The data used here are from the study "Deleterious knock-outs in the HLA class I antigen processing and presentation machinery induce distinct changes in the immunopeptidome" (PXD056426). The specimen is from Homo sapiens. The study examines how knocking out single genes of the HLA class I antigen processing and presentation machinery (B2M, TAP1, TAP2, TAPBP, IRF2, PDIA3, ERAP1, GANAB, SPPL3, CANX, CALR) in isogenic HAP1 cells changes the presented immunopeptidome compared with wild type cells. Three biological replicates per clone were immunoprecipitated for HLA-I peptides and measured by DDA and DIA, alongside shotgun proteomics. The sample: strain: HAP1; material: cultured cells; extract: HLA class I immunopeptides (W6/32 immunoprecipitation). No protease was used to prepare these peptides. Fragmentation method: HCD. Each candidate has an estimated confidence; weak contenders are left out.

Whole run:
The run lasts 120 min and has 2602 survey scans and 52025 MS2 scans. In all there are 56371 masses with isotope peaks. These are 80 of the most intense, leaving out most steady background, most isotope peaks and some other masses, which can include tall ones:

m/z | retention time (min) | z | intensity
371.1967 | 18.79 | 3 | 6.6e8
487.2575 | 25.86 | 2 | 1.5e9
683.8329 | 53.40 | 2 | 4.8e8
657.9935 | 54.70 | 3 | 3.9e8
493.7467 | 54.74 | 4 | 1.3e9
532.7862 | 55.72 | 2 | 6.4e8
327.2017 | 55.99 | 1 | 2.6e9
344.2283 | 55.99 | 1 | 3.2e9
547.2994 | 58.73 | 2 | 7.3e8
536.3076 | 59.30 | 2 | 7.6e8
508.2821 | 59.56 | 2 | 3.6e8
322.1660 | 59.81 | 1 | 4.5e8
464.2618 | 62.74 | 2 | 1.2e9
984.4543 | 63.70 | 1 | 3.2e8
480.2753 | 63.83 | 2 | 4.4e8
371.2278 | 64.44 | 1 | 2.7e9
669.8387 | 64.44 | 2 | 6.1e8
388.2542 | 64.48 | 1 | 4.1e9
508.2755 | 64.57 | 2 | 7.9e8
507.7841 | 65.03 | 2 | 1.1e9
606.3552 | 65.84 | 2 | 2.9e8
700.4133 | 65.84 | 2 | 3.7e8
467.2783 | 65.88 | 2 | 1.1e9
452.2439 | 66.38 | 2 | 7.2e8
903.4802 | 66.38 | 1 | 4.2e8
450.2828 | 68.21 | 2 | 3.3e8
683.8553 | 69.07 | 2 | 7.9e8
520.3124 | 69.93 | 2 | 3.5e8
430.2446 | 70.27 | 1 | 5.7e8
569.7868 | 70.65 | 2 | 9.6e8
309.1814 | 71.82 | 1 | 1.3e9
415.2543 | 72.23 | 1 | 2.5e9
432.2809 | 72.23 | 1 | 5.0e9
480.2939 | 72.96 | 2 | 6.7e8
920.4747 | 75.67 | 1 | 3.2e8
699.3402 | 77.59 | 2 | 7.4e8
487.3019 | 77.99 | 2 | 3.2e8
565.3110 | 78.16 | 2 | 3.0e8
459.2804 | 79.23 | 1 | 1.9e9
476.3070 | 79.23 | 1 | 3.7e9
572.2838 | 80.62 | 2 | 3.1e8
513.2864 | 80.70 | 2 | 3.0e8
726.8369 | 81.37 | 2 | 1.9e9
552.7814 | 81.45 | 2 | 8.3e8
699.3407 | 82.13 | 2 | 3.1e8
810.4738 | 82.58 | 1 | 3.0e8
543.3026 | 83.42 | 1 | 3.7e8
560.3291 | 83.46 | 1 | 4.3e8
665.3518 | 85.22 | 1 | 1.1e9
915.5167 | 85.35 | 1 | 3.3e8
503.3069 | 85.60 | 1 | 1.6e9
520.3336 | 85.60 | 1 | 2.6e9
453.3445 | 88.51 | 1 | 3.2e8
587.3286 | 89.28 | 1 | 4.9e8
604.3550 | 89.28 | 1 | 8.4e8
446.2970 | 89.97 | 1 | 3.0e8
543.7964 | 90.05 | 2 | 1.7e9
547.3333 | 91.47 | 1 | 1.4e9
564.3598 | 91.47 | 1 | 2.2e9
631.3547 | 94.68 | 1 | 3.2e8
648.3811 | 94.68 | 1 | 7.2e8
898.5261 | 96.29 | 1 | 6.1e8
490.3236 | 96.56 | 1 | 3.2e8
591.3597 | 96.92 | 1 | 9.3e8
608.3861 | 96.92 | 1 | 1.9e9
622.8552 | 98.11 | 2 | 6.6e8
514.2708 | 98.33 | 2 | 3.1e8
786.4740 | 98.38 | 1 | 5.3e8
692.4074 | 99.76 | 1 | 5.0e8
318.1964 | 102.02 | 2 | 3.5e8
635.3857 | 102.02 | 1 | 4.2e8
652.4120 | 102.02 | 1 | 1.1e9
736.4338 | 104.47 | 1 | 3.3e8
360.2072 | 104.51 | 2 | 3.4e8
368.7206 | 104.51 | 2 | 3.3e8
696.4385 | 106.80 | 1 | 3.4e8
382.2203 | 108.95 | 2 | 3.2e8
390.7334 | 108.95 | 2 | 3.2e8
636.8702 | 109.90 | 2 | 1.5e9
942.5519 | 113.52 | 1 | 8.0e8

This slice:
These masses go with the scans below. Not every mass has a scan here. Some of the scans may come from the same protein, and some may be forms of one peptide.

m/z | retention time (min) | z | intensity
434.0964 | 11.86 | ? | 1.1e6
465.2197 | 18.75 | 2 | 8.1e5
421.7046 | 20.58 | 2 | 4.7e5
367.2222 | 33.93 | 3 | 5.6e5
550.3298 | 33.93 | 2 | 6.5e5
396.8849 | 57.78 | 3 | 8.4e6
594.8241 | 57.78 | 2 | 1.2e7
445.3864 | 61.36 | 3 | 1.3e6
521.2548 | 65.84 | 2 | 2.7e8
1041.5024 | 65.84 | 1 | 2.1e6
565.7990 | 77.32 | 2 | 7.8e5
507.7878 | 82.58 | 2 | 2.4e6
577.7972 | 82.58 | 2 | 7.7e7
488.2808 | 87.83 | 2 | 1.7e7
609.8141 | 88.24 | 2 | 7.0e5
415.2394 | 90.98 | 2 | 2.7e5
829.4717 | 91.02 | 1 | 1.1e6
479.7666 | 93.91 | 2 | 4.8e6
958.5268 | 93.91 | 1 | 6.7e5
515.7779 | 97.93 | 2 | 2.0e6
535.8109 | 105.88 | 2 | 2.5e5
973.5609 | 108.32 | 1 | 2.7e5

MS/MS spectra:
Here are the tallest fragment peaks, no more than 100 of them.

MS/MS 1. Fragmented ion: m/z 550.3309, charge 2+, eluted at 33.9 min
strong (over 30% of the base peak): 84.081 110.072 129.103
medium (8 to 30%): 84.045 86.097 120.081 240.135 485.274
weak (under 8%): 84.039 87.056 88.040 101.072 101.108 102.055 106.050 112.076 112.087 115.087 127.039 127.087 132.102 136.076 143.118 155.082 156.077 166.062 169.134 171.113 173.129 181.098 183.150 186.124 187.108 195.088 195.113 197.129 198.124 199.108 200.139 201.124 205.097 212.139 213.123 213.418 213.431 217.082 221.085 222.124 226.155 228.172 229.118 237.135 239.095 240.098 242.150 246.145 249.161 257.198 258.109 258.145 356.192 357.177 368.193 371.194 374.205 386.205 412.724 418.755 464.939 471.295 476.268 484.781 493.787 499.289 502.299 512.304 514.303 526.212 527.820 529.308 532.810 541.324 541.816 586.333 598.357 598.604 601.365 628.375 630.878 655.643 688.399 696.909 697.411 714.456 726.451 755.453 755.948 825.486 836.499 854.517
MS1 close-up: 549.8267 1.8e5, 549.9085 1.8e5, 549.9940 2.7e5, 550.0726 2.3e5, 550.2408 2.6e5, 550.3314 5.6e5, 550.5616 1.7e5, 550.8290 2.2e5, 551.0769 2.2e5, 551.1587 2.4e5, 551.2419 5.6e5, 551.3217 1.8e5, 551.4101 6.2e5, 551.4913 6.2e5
Fragment assignments: y1 132.102, y2 246.145, y3 374.205, y4 502.299, y5 601.365, y6 714.456, b2 258.145, b3 386.205, b4 499.289, b5 598.357, b6 726.451, b7 854.517, b8(2+) 484.781, y2-17 229.118, y3-18 356.192, y3-17 357.177, y4-17 485.274, y7-17 825.486, b2-18 240.135, b3-18 368.193, b7-18 836.499, b7-18(2+) 418.755, b8-17(2+) 476.268, a1 101.108, a4 471.295, precursor-18(2+) 541.324, precursor-17(2+) 541.816, internal-EQI 371.194, immonium E-18 84.045, immonium K-17 84.081, immonium L/I 86.097, immonium N 87.056, immonium Q 101.072, immonium E 102.055
Proposed sequence: KEQIVKQNL
Confidence: 99%
Not ruled out: none in contention
Protein: Kelch-like protein 8 (KLHL8, Q9P2G9)

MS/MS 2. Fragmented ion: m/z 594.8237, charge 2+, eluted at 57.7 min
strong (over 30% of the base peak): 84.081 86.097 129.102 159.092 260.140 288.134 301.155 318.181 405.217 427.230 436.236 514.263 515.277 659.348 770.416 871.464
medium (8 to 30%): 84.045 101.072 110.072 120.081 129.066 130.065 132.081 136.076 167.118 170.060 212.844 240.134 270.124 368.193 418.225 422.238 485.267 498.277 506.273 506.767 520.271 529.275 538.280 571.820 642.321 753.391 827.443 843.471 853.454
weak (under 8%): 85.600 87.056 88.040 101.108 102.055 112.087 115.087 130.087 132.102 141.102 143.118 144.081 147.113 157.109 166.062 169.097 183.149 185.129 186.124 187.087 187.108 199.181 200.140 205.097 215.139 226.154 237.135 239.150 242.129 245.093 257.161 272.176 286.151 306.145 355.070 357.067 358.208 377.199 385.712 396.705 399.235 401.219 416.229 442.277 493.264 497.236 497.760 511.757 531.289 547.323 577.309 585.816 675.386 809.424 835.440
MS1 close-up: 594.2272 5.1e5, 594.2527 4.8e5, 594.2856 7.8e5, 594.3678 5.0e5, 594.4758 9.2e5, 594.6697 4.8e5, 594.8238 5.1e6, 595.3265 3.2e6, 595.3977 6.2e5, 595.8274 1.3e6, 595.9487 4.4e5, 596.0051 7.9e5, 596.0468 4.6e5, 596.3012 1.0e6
Fragment assignments: y1 132.102, y2 318.181, y4 547.323, y5 675.386, b2 286.151, b3 399.235, b4 514.263, b5 642.321, b6 770.416, b6(2+) 385.712, b7 871.464, b7(2+) 436.236, b8(2+) 529.275, y3-18 401.219, b4-17 497.236, b6-17 753.391, b6-17(2+) 377.199, b7-18 853.454, b7-18(2+) 427.230, b8-18(2+) 520.271, a7 843.471, precursor-18(2+) 585.816, internal-QKT 358.208, internal-KTW 416.229, immonium E-18 84.045, immonium K-17 84.081, immonium L/I 86.097, immonium D 88.040, immonium Q 101.072, immonium K 101.108, immonium E 102.055, immonium R-17 112.087, immonium W 159.092
Proposed sequence: RELDQKTWL
Confidence: 99%
Not ruled out: none in contention
Protein: Protein CEBPZOS (CEBPZOS, A8MTT3)

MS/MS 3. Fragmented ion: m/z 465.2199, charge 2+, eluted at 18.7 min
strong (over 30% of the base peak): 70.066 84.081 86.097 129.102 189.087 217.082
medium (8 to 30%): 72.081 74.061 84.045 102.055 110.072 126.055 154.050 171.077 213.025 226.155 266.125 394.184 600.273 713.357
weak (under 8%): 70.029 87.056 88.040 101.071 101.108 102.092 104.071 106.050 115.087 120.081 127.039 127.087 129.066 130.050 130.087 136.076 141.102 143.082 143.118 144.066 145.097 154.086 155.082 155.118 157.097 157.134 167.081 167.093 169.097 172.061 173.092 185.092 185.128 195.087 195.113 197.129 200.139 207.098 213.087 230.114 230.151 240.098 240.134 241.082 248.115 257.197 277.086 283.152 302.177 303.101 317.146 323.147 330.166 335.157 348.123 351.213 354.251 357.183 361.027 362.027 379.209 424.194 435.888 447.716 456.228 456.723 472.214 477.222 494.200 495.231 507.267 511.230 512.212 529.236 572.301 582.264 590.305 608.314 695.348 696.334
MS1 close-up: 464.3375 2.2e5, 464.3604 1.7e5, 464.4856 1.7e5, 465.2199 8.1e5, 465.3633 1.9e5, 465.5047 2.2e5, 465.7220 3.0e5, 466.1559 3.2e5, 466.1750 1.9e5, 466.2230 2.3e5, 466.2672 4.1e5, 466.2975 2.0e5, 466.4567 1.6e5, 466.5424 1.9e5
Fragment assignments: y1 106.050, y2 207.098, y3 335.157, y4 472.214, y5 529.236, y6 600.273, y7 713.357, y7(2+) 357.183, b2 217.082, b3 330.166, y1-18 88.040, y3-18 317.146, y5-18 511.230, y5-17 512.212, y6-18 582.264, y7-18 695.348, y7-17 696.334, a2 189.087, internal-AGH 266.125, internal-GHQ 323.147, internal-LAGH 379.209, internal-AGHQ 394.184, internal-GHQT 424.194, immonium T 74.061, immonium E-18 84.045, immonium L/I 86.097, immonium Q 101.071, immonium E 102.055, immonium H 110.072
Proposed sequence: SELAGHQTS
Confidence: 99%
Not ruled out: none in contention
Protein: Large ribosomal subunit protein uL4 (RPL4, P36578)

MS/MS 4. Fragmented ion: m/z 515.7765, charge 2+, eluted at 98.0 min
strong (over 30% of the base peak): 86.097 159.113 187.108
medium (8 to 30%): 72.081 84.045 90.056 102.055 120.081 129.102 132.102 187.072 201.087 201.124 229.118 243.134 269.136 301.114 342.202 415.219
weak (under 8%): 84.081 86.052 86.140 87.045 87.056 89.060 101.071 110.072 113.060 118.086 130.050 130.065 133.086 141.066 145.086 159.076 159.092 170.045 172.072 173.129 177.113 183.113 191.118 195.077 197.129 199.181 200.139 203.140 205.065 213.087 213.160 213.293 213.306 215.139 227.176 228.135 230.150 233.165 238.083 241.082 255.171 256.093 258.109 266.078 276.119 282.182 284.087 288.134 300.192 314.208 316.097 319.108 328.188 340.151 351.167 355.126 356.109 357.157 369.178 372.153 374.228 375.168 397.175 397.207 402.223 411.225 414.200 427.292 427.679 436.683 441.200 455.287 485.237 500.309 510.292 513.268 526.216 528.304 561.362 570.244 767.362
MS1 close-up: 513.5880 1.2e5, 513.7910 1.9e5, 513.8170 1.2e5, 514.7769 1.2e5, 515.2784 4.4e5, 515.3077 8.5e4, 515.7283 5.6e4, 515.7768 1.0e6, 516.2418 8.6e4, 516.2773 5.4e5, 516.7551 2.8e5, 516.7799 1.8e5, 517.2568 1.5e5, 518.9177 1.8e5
Fragment assignments: y1 90.056, y3 276.119, b2 187.108, b3 300.192, b4 415.219, b5 528.304, y2-18 201.087, y3-18 258.109, y4-18 372.153, y5-18 485.237, b3-18 282.182, b4-18 397.207, b5-18 510.292, a2 159.113, a5 500.309, internal-GE-28 159.076, internal-NG 172.072, internal-GE 187.072, internal-II-28 199.181, internal-IN-28 200.139, internal-ID-28 201.124, internal-VI 213.160, internal-II 227.176, internal-IN 228.135, internal-ID 229.118, internal-NGE 301.114, internal-VID 328.188, internal-IDI 342.202, internal-INGE 414.200, internal-IDII 455.287, immonium V 72.081, immonium E-18 84.045, immonium L/I 86.097, immonium N 87.056, immonium E 102.055
Proposed sequence: SVIDIINGEA
Confidence: 90%
Not ruled out: none in contention
Protein: COP9 signalosome complex subunit 6 (COPS6, Q7L5N1)

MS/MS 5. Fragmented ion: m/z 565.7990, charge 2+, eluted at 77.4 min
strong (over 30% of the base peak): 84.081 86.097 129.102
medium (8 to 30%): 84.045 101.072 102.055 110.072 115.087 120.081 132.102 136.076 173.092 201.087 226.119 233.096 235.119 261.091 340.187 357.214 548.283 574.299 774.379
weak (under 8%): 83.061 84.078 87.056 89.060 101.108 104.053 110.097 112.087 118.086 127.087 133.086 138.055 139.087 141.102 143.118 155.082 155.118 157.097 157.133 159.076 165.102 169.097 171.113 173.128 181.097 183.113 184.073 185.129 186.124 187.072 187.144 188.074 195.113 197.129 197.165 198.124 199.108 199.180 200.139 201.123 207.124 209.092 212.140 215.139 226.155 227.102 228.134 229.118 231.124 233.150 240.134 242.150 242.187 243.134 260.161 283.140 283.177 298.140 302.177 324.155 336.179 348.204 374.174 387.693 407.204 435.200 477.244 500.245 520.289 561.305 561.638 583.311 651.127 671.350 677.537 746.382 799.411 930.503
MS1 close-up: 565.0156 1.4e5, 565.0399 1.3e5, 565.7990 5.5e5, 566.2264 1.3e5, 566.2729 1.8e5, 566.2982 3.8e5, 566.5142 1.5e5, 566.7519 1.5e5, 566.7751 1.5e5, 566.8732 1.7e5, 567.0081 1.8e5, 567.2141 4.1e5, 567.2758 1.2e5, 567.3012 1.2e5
Fragment assignments: y1 132.102, y2 260.161, y3 357.214, y5 583.311, y8 930.503, b2 201.087, b3 298.140, b4 435.200, b5 548.283, b7 774.379, b7(2+) 387.693, b9(2+) 500.245, y2-18 242.150, y2-17 243.134, y3-17 340.187, a2 173.092, a4 407.204, a5 520.289, a7 746.382, internal-PEP 324.155, internal-PHL 348.204, internal-EPHL 477.244, internal-PHLPE 574.299, internal-PHLPEP 671.350, immonium E-18 84.045, immonium L/I 86.097, immonium Q 101.072, immonium E 102.055, immonium H 110.072
Proposed sequence: AEPHLPEPQL
Confidence: 99%
Not ruled out: none in contention
Protein: Codanin-1 (CDAN1, Q8IWY9)

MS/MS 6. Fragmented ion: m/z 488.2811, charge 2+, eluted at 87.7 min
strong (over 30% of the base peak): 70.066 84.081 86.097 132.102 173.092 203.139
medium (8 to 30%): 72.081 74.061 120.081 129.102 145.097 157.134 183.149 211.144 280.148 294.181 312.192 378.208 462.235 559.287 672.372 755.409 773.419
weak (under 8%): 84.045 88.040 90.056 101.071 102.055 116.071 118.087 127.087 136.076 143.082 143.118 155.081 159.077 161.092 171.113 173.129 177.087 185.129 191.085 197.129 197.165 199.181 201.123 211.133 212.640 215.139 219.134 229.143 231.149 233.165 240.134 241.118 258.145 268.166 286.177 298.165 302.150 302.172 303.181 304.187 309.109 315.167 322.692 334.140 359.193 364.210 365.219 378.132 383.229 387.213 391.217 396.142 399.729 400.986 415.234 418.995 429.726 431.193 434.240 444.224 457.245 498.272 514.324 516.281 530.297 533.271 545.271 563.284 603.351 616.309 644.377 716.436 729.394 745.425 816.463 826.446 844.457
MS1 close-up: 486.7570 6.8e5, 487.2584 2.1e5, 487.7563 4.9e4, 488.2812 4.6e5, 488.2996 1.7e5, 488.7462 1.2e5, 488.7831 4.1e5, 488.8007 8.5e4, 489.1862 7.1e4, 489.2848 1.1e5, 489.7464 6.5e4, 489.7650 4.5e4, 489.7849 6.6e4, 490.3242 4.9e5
Fragment assignments: y1 132.102, y2 203.139, y3 304.187, y5 514.324, b2 258.145, b3 315.167, b4 462.235, b5 559.287, b5(2+) 280.148, b6 672.372, b7 773.419, b7(2+) 387.213, b8 844.457, y2-18 185.129, y3-18 286.177, b2-18 240.134, b2-17 241.118, b4-18 444.224, b7-18 755.409, b7-18(2+) 378.208, b8-18 826.446, a4 434.240, a6 644.377, a7 745.425, a8 816.463, internal-TA-28 145.097, internal-TA-18 155.081, internal-TA 173.092, internal-PI-28 183.149, internal-IT-18 197.129, internal-PI 211.144, internal-IT 215.139, internal-PIT-18 294.181, internal-GFP 302.150, internal-PIT 312.192, internal-EGF 334.140, internal-PITA 383.229, internal-GFPI 415.234, internal-EGFP 431.193, immonium P 70.066, immonium T 74.061, immonium E-18 84.045, immonium K-17 84.081, immonium L/I 86.097, immonium E 102.055, immonium F 120.081
Proposed sequence: KEGFPITAI
Confidence: 60%
Not ruled out: KEGFPITAL (35%)
Leucine and isoleucine cannot be told apart here.
Protein: Cyclin-dependent kinase 12 (CDK12, Q9NYV4) (or a close relative)

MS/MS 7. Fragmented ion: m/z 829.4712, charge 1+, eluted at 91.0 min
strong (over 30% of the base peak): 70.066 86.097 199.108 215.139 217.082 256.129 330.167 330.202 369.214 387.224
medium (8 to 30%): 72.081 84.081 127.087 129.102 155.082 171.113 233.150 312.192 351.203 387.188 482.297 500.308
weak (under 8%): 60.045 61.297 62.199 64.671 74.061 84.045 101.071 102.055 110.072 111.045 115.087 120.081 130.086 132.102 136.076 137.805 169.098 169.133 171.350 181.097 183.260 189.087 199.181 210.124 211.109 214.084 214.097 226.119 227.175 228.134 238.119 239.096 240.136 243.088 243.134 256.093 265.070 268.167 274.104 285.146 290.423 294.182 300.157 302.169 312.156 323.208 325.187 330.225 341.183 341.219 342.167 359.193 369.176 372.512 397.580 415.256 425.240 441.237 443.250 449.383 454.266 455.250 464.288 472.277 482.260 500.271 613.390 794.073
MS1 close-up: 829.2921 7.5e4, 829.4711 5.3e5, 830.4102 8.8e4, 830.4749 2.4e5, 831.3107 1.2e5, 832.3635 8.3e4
Fragment assignments: y1 132.102, y2 233.150, y3 330.202, y4 387.224, y5 500.308, y6 613.390, b2 217.082, b3 330.167, b4 443.250, b5 500.271, y2-18 215.139, y3-18 312.192, y4-18 369.214, y5-18 482.297, b4-18 425.240, b5-18 482.260, a1 60.045, a2 189.087, a3 302.169, a4 415.256, a5 472.277, internal-GP-28 127.087, internal-GP 155.082, internal-LG 171.113, internal-PT-18 181.097, internal-PT 199.108, internal-IL-28 199.181, internal-IL 227.175, internal-GPT-18 238.119, internal-EI 243.134, internal-GPT 256.129, internal-LGP 268.167, immonium P 70.066, immonium T 74.061, immonium E-18 84.045, immonium L/I 86.097, immonium E 102.055
Proposed sequence: SEILGPTL
Confidence: 90%
Not ruled out: none in contention
Protein: Protein FAM193A (FAM193A, P78312)

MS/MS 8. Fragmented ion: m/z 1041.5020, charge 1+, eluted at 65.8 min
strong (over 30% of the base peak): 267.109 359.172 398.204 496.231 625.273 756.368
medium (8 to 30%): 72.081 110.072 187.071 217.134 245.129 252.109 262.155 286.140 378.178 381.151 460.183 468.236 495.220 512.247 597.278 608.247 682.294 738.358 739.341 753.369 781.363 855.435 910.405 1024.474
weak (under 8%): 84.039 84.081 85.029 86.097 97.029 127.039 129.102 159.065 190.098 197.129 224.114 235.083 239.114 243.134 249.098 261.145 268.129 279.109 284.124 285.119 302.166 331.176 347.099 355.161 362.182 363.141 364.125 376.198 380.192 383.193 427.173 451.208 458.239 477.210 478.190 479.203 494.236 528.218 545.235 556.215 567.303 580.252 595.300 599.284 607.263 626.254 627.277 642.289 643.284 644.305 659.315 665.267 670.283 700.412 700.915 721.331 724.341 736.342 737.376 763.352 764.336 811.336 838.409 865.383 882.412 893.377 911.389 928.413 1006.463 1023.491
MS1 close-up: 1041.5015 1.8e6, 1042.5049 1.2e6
Fragment assignments: y2 261.145, y3 398.204, y4 512.247, y5 659.315, y6 756.368, y7 855.435, b2 187.071, b3 286.140, b4 383.193, b6 644.305, b7 781.363, b8 910.405, y2-18 243.134, y3-18 380.192, y4-18 494.236, y4-17 495.220, y5-17 642.289, y6-18 738.358, y6-17 739.341, y7-17 838.409, b6-17 627.277, b7-18 763.352, b7-17 764.336, b8-17 893.377, a7 753.369, a8 882.412, precursor-18 1023.491, precursor-17 1024.474, internal-VP 197.129, internal-PF-28 217.134, internal-NH-28 224.114, internal-HE-28 239.114, internal-PF 245.129, internal-HE-18 249.098, internal-NH 252.109, internal-HE 267.109, internal-PFN 359.172, internal-NHE-18 363.141, internal-NHE 381.151, internal-VPFN 458.239, internal-PFNH 496.231, internal-FNHE 528.218, internal-PFNHE 625.273, immonium V 72.081, immonium L/I 86.097, immonium H 110.072
Proposed sequence: GEVPFNHEI
Confidence: 99%
Not ruled out: none in contention
Protein: COP9 signalosome complex subunit 6 (COPS6, Q7L5N1)

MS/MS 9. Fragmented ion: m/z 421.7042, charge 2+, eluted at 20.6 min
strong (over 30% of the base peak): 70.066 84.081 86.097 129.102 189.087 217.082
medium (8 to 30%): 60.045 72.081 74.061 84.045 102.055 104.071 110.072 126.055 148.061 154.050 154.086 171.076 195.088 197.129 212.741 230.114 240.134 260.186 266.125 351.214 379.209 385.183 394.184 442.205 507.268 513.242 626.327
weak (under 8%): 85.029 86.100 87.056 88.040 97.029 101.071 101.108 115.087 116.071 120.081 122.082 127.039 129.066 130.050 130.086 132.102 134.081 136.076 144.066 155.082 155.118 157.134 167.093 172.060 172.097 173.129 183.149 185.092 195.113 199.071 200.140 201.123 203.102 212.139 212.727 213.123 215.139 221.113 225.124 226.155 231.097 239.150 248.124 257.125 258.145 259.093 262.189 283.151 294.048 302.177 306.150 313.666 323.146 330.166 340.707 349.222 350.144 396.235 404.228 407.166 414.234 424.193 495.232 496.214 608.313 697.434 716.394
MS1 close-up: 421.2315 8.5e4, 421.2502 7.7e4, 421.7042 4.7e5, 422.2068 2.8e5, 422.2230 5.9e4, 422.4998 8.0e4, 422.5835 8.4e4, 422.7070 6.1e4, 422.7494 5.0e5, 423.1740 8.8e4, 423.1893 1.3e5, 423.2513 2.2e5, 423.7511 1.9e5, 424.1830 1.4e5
Compared with scan 3, this peptide measures about 87.03 Da lighter. Shared peaks include scan 3's b2 and b3. Shifted by that mass: scan 3's y3 to 248.124 (y2 here), y4 to 385.183 (y3 here), y5 to 442.205 (y4 here), y6 to 513.242 (y5 here), y7 to 626.327 (y6 here).
Fragment assignments: y2 248.124, y3 385.183, y4 442.205, y5 513.242, y5(2+) 257.125, y6 626.327, y6(2+) 313.666, b2 217.082, b3 330.166, y1-18 102.055, y2-18 230.114, y2-17 231.097, y4-18 424.193, y5-18 495.232, y5-17 496.214, y6-18 608.313, b2-18 199.071, a1 60.045, a2 189.087, internal-AGH 266.125, internal-GHQ 323.146, internal-LAGH 379.209, internal-AGHQ 394.184, immonium T 74.061, immonium E-18 84.045, immonium L/I 86.097, immonium Q 101.071, immonium H 110.072
Proposed sequence: SELAGHQT
Confidence: 99%
Not ruled out: none in contention
Protein: Large ribosomal subunit protein uL4 (RPL4, P36578)

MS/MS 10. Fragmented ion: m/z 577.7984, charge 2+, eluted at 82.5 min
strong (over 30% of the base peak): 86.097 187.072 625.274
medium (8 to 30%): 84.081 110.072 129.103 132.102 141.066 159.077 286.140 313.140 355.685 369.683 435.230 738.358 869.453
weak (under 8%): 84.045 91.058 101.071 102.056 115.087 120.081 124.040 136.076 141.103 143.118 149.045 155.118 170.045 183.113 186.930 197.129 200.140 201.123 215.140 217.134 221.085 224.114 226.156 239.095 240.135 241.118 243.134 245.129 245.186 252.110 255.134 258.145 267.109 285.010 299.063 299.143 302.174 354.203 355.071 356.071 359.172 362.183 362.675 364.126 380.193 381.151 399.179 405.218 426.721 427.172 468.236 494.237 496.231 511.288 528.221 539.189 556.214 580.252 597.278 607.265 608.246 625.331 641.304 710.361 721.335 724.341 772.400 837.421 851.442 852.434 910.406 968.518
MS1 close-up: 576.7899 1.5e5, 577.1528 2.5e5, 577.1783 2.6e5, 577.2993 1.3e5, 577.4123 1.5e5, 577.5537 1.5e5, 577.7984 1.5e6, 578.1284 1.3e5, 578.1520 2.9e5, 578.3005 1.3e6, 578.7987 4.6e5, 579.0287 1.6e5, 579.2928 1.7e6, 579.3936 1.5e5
Compared with scan 8, this peptide measures about 113.09 Da heavier. Recurring here: that scan's b2, b3 and b8. Moved by the same mass: that scan's y3 to 511.288 (y4 here), y4 to 625.331 (y5 here), y5 to 772.400 (y6 here), y6 to 869.453 (y7 here), y7 to 968.518 (y8 here).
Fragment assignments: y1 132.102, y2 245.186, y4 511.288, y5 625.331, y6 772.400, y7 869.453, y7(2+) 435.230, y8 968.518, b2 187.072, b3 286.140, b8 910.406, y7-18 851.442, y7-17 852.434, y7-17(2+) 426.721, a2 159.077, a3 258.145, internal-VP 197.129, internal-EI-28 215.140, internal-PF-28 217.134, internal-NH-28 224.114, internal-EI 243.134, internal-PF 245.129, internal-NH 252.110, internal-HE 267.109, internal-PFN 359.172, internal-HEI-18 362.183, internal-HEI 380.193, internal-NHE 381.151, internal-FNH 399.179, internal-NHEI 494.237, internal-PFNH 496.231, internal-FNHE 528.221, internal-PFNHE 625.274, internal-PFNHEI 738.358, immonium E-18 84.045, immonium L/I 86.097, immonium E 102.056, immonium H 110.072, immonium F 120.081
Proposed sequence: GEVPFNHEIL
Confidence: 99%
Not ruled out: none in contention
Protein: COP9 signalosome complex subunit 6 (COPS6, Q7L5N1)

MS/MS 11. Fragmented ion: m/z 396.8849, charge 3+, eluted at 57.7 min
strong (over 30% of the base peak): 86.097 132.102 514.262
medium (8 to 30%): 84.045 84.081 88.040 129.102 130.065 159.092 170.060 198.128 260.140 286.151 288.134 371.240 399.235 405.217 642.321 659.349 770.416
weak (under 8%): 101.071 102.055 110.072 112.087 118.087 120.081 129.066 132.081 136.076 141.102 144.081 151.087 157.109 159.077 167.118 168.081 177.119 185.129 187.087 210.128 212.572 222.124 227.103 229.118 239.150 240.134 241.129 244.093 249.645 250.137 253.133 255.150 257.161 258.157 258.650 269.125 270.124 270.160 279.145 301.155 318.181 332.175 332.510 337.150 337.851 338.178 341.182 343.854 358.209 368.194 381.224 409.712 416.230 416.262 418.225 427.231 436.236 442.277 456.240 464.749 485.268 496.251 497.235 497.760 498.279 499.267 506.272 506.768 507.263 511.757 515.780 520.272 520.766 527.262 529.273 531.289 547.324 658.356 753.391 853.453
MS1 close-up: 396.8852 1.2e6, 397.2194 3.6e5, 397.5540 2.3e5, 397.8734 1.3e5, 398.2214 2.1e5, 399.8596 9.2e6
The same neutral mass as scan 2, in a different charge state and at about the same time. The peaks in common include that scan's b4, b5, b6, b7(2+), b8(2+), y1, y2 and y4.
Fragment assignments: y1 132.102, y2 318.181, y4 547.324, b2 286.151, b3 399.235, b4 514.262, b5 642.321, b6 770.416, b7(2+) 436.236, b8(2+) 529.273, y5-17 658.356, b2-17 269.125, b3-18 381.224, b4-18 496.251, b4-17 497.235, b6-17 753.391, b7-18 853.453, b7-18(2+) 427.231, b8-18(2+) 520.272, b8-17(2+) 520.766, a2 258.157, a3 371.240, internal-LD 229.118, internal-DQ 244.093, internal-QK 257.161, internal-TW-28 260.140, internal-TW-18 270.124, internal-TW 288.134, internal-QKT 358.209, internal-KTW 416.230, immonium E-18 84.045, immonium K-17 84.081, immonium L/I 86.097, immonium D 88.040, immonium Q 101.071, immonium E 102.055, immonium R-17 112.087, immonium W 159.092
Proposed sequence: RELDQKTWL
Confidence: 99%
Not ruled out: none in contention
Protein: Protein CEBPZOS (CEBPZOS, A8MTT3)

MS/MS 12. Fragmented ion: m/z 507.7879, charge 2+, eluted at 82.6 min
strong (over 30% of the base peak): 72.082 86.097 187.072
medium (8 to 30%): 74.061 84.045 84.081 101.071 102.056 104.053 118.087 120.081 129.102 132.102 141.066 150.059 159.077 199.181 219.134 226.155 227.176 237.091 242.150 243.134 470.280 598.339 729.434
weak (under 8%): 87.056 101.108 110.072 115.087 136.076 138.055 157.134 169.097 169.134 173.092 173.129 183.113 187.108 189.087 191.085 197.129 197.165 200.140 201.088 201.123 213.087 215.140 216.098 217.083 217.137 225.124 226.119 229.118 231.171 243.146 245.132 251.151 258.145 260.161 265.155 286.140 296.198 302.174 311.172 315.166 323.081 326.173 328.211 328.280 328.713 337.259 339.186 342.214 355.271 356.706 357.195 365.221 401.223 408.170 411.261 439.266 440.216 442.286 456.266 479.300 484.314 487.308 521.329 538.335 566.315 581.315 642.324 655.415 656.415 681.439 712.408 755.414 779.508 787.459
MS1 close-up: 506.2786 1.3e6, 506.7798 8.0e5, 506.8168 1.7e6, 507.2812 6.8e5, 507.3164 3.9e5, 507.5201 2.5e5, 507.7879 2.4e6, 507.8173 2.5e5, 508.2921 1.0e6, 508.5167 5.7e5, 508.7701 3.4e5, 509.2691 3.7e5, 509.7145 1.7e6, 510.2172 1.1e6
Fragment assignments: y1 132.102, y2 260.161, y6 729.434, y6(2+) 365.221, b2 187.072, b3 286.140, b6 642.324, b7 755.414, y2-18 242.150, y2-17 243.134, y6-17 712.408, y6-17(2+) 356.706, a2 159.077, a3 258.145, internal-VP-28 169.134, internal-VP 197.129, internal-EV-28 201.123, internal-MI-28 217.137, internal-PK 226.155, internal-EV 229.118, internal-MI 245.132, internal-EVP 326.173, internal-PKM 357.195, internal-VPKM 456.266, internal-PKMI 470.280, internal-PKMIQ 598.339, immonium V 72.082, immonium E-18 84.045, immonium K-17 84.081, immonium L/I 86.097, immonium Q 101.071, immonium K 101.108, immonium E 102.056, immonium M 104.053
Proposed sequence: GEVPKMIQL
Confidence: 98%
Not ruled out: none in contention
Protein: Cilium assembly protein DZIP1 (DZIP1, Q86YF9)

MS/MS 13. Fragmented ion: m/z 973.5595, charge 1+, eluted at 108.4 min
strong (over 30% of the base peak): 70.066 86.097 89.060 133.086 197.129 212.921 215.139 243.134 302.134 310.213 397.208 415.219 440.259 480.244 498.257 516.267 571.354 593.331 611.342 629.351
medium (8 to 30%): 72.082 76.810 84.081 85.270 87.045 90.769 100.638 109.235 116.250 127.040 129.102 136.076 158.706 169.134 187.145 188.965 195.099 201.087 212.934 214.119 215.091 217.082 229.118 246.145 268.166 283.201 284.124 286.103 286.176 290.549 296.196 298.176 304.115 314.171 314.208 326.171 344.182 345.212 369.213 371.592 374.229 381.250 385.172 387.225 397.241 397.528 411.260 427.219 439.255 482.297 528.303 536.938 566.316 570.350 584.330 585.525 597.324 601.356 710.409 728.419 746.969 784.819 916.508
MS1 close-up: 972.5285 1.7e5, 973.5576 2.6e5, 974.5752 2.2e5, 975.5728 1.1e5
Fragment assignments: y2 246.145, y3 345.212, b2 215.139, b3 286.176, b4 415.219, b5 516.267, b6 629.351, b7 728.419, b4-18 397.208, b5-18 498.257, b6-18 611.342, b7-18 710.409, a2 187.145, a4 387.225, a6 601.356, internal-AET-18 284.124, internal-TLV-18 296.196, internal-AET 302.134, internal-LAE 314.171, internal-TLV 314.208, internal-ETL-18 326.171, internal-ETL 344.182, immonium V 72.082, immonium L/I 86.097
Proposed sequence: TLAETLVNL
Confidence: 95%
Not ruled out: none in contention
Protein: Serine/threonine-protein phosphatase 6 regulatory ankyrin repeat subunit C (ANKRD52, Q8NB46)

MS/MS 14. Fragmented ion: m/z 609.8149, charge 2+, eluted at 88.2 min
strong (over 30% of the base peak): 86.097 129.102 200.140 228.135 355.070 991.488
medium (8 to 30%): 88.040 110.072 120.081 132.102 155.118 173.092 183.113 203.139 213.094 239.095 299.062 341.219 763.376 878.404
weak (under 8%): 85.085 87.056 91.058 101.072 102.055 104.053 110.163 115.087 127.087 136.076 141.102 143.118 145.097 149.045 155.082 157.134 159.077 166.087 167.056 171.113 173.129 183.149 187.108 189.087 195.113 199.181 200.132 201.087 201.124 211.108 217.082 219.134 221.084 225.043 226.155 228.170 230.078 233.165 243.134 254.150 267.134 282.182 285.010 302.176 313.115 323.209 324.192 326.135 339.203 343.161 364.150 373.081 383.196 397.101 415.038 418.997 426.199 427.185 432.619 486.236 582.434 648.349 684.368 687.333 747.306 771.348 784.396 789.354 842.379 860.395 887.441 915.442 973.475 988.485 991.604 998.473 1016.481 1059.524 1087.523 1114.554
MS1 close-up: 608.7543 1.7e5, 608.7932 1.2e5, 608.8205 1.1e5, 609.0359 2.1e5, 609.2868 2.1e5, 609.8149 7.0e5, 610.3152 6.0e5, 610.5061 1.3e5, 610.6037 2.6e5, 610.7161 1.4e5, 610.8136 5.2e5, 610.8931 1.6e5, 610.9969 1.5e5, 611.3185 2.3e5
Fragment assignments: y1 132.102, y2 203.139, y6 648.349, y7 763.376, y8 878.404, y9 991.488, b2 228.135, b3 341.219, b7 784.396, b8 915.442, b9 1016.481, b10 1087.523, y8-18 860.395, y9-18 973.475, b2-17 211.108, b3-18 323.209, b3-17 324.192, b9-18 998.473, a1 87.056, a2 200.140, a8 887.441, a9 988.485, a10 1059.524, internal-TA-28 145.097, internal-TA-18 155.082, internal-TA 173.092, immonium L/I 86.097, immonium D 88.040, immonium M 104.053
Proposed sequence: NLLDDRGMTAL
Confidence: 99%
Not ruled out: none in contention
Protein: Capping protein, Arp2/3 and myosin-I linker protein 2 (CARMIL2, Q6F5E8)

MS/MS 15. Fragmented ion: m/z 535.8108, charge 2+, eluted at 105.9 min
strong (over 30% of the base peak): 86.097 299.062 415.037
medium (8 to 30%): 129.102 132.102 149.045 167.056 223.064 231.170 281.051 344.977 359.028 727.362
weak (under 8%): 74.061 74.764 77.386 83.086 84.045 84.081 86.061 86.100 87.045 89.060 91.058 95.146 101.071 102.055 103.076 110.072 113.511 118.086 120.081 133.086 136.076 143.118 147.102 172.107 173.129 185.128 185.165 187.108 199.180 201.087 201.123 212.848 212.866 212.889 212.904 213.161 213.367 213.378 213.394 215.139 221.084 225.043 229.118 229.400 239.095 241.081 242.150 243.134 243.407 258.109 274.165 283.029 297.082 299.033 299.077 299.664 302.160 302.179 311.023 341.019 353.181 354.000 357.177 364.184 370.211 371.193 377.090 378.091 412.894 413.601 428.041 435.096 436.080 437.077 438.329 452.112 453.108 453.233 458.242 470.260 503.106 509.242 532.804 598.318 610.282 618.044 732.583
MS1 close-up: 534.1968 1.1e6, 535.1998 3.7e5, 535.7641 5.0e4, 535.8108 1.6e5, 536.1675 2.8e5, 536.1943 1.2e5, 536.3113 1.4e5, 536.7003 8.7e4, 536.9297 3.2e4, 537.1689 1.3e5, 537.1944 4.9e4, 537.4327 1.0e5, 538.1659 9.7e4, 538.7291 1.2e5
Fragment assignments: y1 132.102, y2 231.170, b2 229.118, b3 357.177, b4 470.260, b5 598.318, b6 727.362, y2-18 213.161, b4-17 453.233, a2 201.123, internal-EQI-18 353.181, internal-QIQ 370.211, internal-EQI 371.193, immonium E-18 84.045, immonium L/I 86.097, immonium Q 101.071, immonium E 102.055
Proposed sequence: VEQIQELVL
Confidence: 95%
Not ruled out: none in contention
Protein: BRCA2 and CDKN1A-interacting protein (BCCIP, Q9P287)

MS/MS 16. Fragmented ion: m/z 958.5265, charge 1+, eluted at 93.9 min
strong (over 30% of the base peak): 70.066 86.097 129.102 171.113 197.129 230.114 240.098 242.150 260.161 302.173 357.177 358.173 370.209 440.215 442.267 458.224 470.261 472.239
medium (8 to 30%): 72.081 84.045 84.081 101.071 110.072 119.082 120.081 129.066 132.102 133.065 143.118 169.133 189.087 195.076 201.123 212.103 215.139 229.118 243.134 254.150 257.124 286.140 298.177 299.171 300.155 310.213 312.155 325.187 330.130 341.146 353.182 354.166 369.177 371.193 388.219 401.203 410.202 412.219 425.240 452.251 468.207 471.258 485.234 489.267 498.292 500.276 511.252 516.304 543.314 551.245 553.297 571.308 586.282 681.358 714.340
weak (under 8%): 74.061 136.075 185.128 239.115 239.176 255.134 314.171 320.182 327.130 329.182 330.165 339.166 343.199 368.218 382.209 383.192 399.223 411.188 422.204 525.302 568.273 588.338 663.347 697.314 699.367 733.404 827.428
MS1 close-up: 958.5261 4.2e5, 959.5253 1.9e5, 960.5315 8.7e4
Fragment assignments: y1 132.102, y2 260.161, y3 388.219, y4 489.267, b2 171.113, b3 242.150, b4 357.177, b5 470.261, b6 571.308, b7 699.367, b8 827.428, y3-18 370.209, y4-18 471.258, y4-17 472.239, b4-18 339.166, b5-18 452.251, b6-18 553.297, b7-18 681.358, a2 143.118, a4 329.182, a5 442.267, a6 543.314, internal-LAD 300.155, internal-DIT-18 312.155, internal-ITQ-18 325.187, internal-DIT 330.165, internal-ITQ 343.199, internal-TQQ 358.173, internal-ADIT 401.203, internal-DITQ 458.224, immonium T 74.061, immonium Q-17 84.045, immonium L/I 86.097, immonium Q 101.071
Proposed sequence: GLADITQQL
Confidence: 99%
Not ruled out: none in contention
Protein: Cyclin-dependent kinase 12 (CDK12, Q9NYV4)

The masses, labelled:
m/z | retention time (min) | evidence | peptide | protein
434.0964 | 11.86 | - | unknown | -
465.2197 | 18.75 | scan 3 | SELAGHQTS | RPL4
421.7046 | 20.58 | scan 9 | SELAGHQT | RPL4
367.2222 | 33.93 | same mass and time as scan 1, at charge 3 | KEQIVKQNL | KLHL8
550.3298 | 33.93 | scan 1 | KEQIVKQNL | KLHL8
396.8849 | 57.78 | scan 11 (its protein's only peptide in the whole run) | RELDQKTWL | CEBPZOS (rests on one peptide)
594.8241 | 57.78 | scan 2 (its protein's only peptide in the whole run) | RELDQKTWL | CEBPZOS (rests on one peptide)
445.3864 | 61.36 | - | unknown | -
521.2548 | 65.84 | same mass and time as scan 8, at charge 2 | GEVPFNHEI | COPS6
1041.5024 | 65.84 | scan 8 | GEVPFNHEI | COPS6
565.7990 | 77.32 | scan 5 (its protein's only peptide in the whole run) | AEPHLPEPQL | CDAN1 (rests on one peptide)
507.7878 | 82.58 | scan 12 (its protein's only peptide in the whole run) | GEVPKMIQL | DZIP1 (rests on one peptide)
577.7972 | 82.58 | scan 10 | GEVPFNHEIL | COPS6
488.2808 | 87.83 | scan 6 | KEGFPITAI (I or L uncertain) | CDK12 (or a close relative)
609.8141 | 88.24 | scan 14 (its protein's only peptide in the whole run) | NLLDDRGMTAL | CARMIL2 (rests on one peptide)
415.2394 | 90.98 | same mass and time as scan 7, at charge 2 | SEILGPTL | FAM193A
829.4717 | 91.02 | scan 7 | SEILGPTL | FAM193A
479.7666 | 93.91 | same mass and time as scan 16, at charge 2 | GLADITQQL | CDK12
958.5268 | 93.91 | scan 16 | GLADITQQL | CDK12
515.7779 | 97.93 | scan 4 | SVIDIINGEA | COPS6
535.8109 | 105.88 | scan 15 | VEQIQELVL | BCCIP
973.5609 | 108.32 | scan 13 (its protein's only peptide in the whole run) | TLAETLVNL | ANKRD52 (rests on one peptide)

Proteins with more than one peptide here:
- Scans 3 and 9: 2 peptides of Large ribosomal subunit protein uL4 (RPL4, P36578). These scans cover residues 55-63 of its 427 residues.
- Scans 4, 8 and 10: 3 peptides of COP9 signalosome complex subunit 6 (COPS6, Q7L5N1). These scans cover residues 170-179 and 248-257 of its 327 residues.
- Scans 6 and 16: 2 peptides of Cyclin-dependent kinase 12 (CDK12, Q9NYV4). These scans cover residues 764-772 and 1103-1111 of its 1490 residues. 1 of the peptides could also come from a close relative.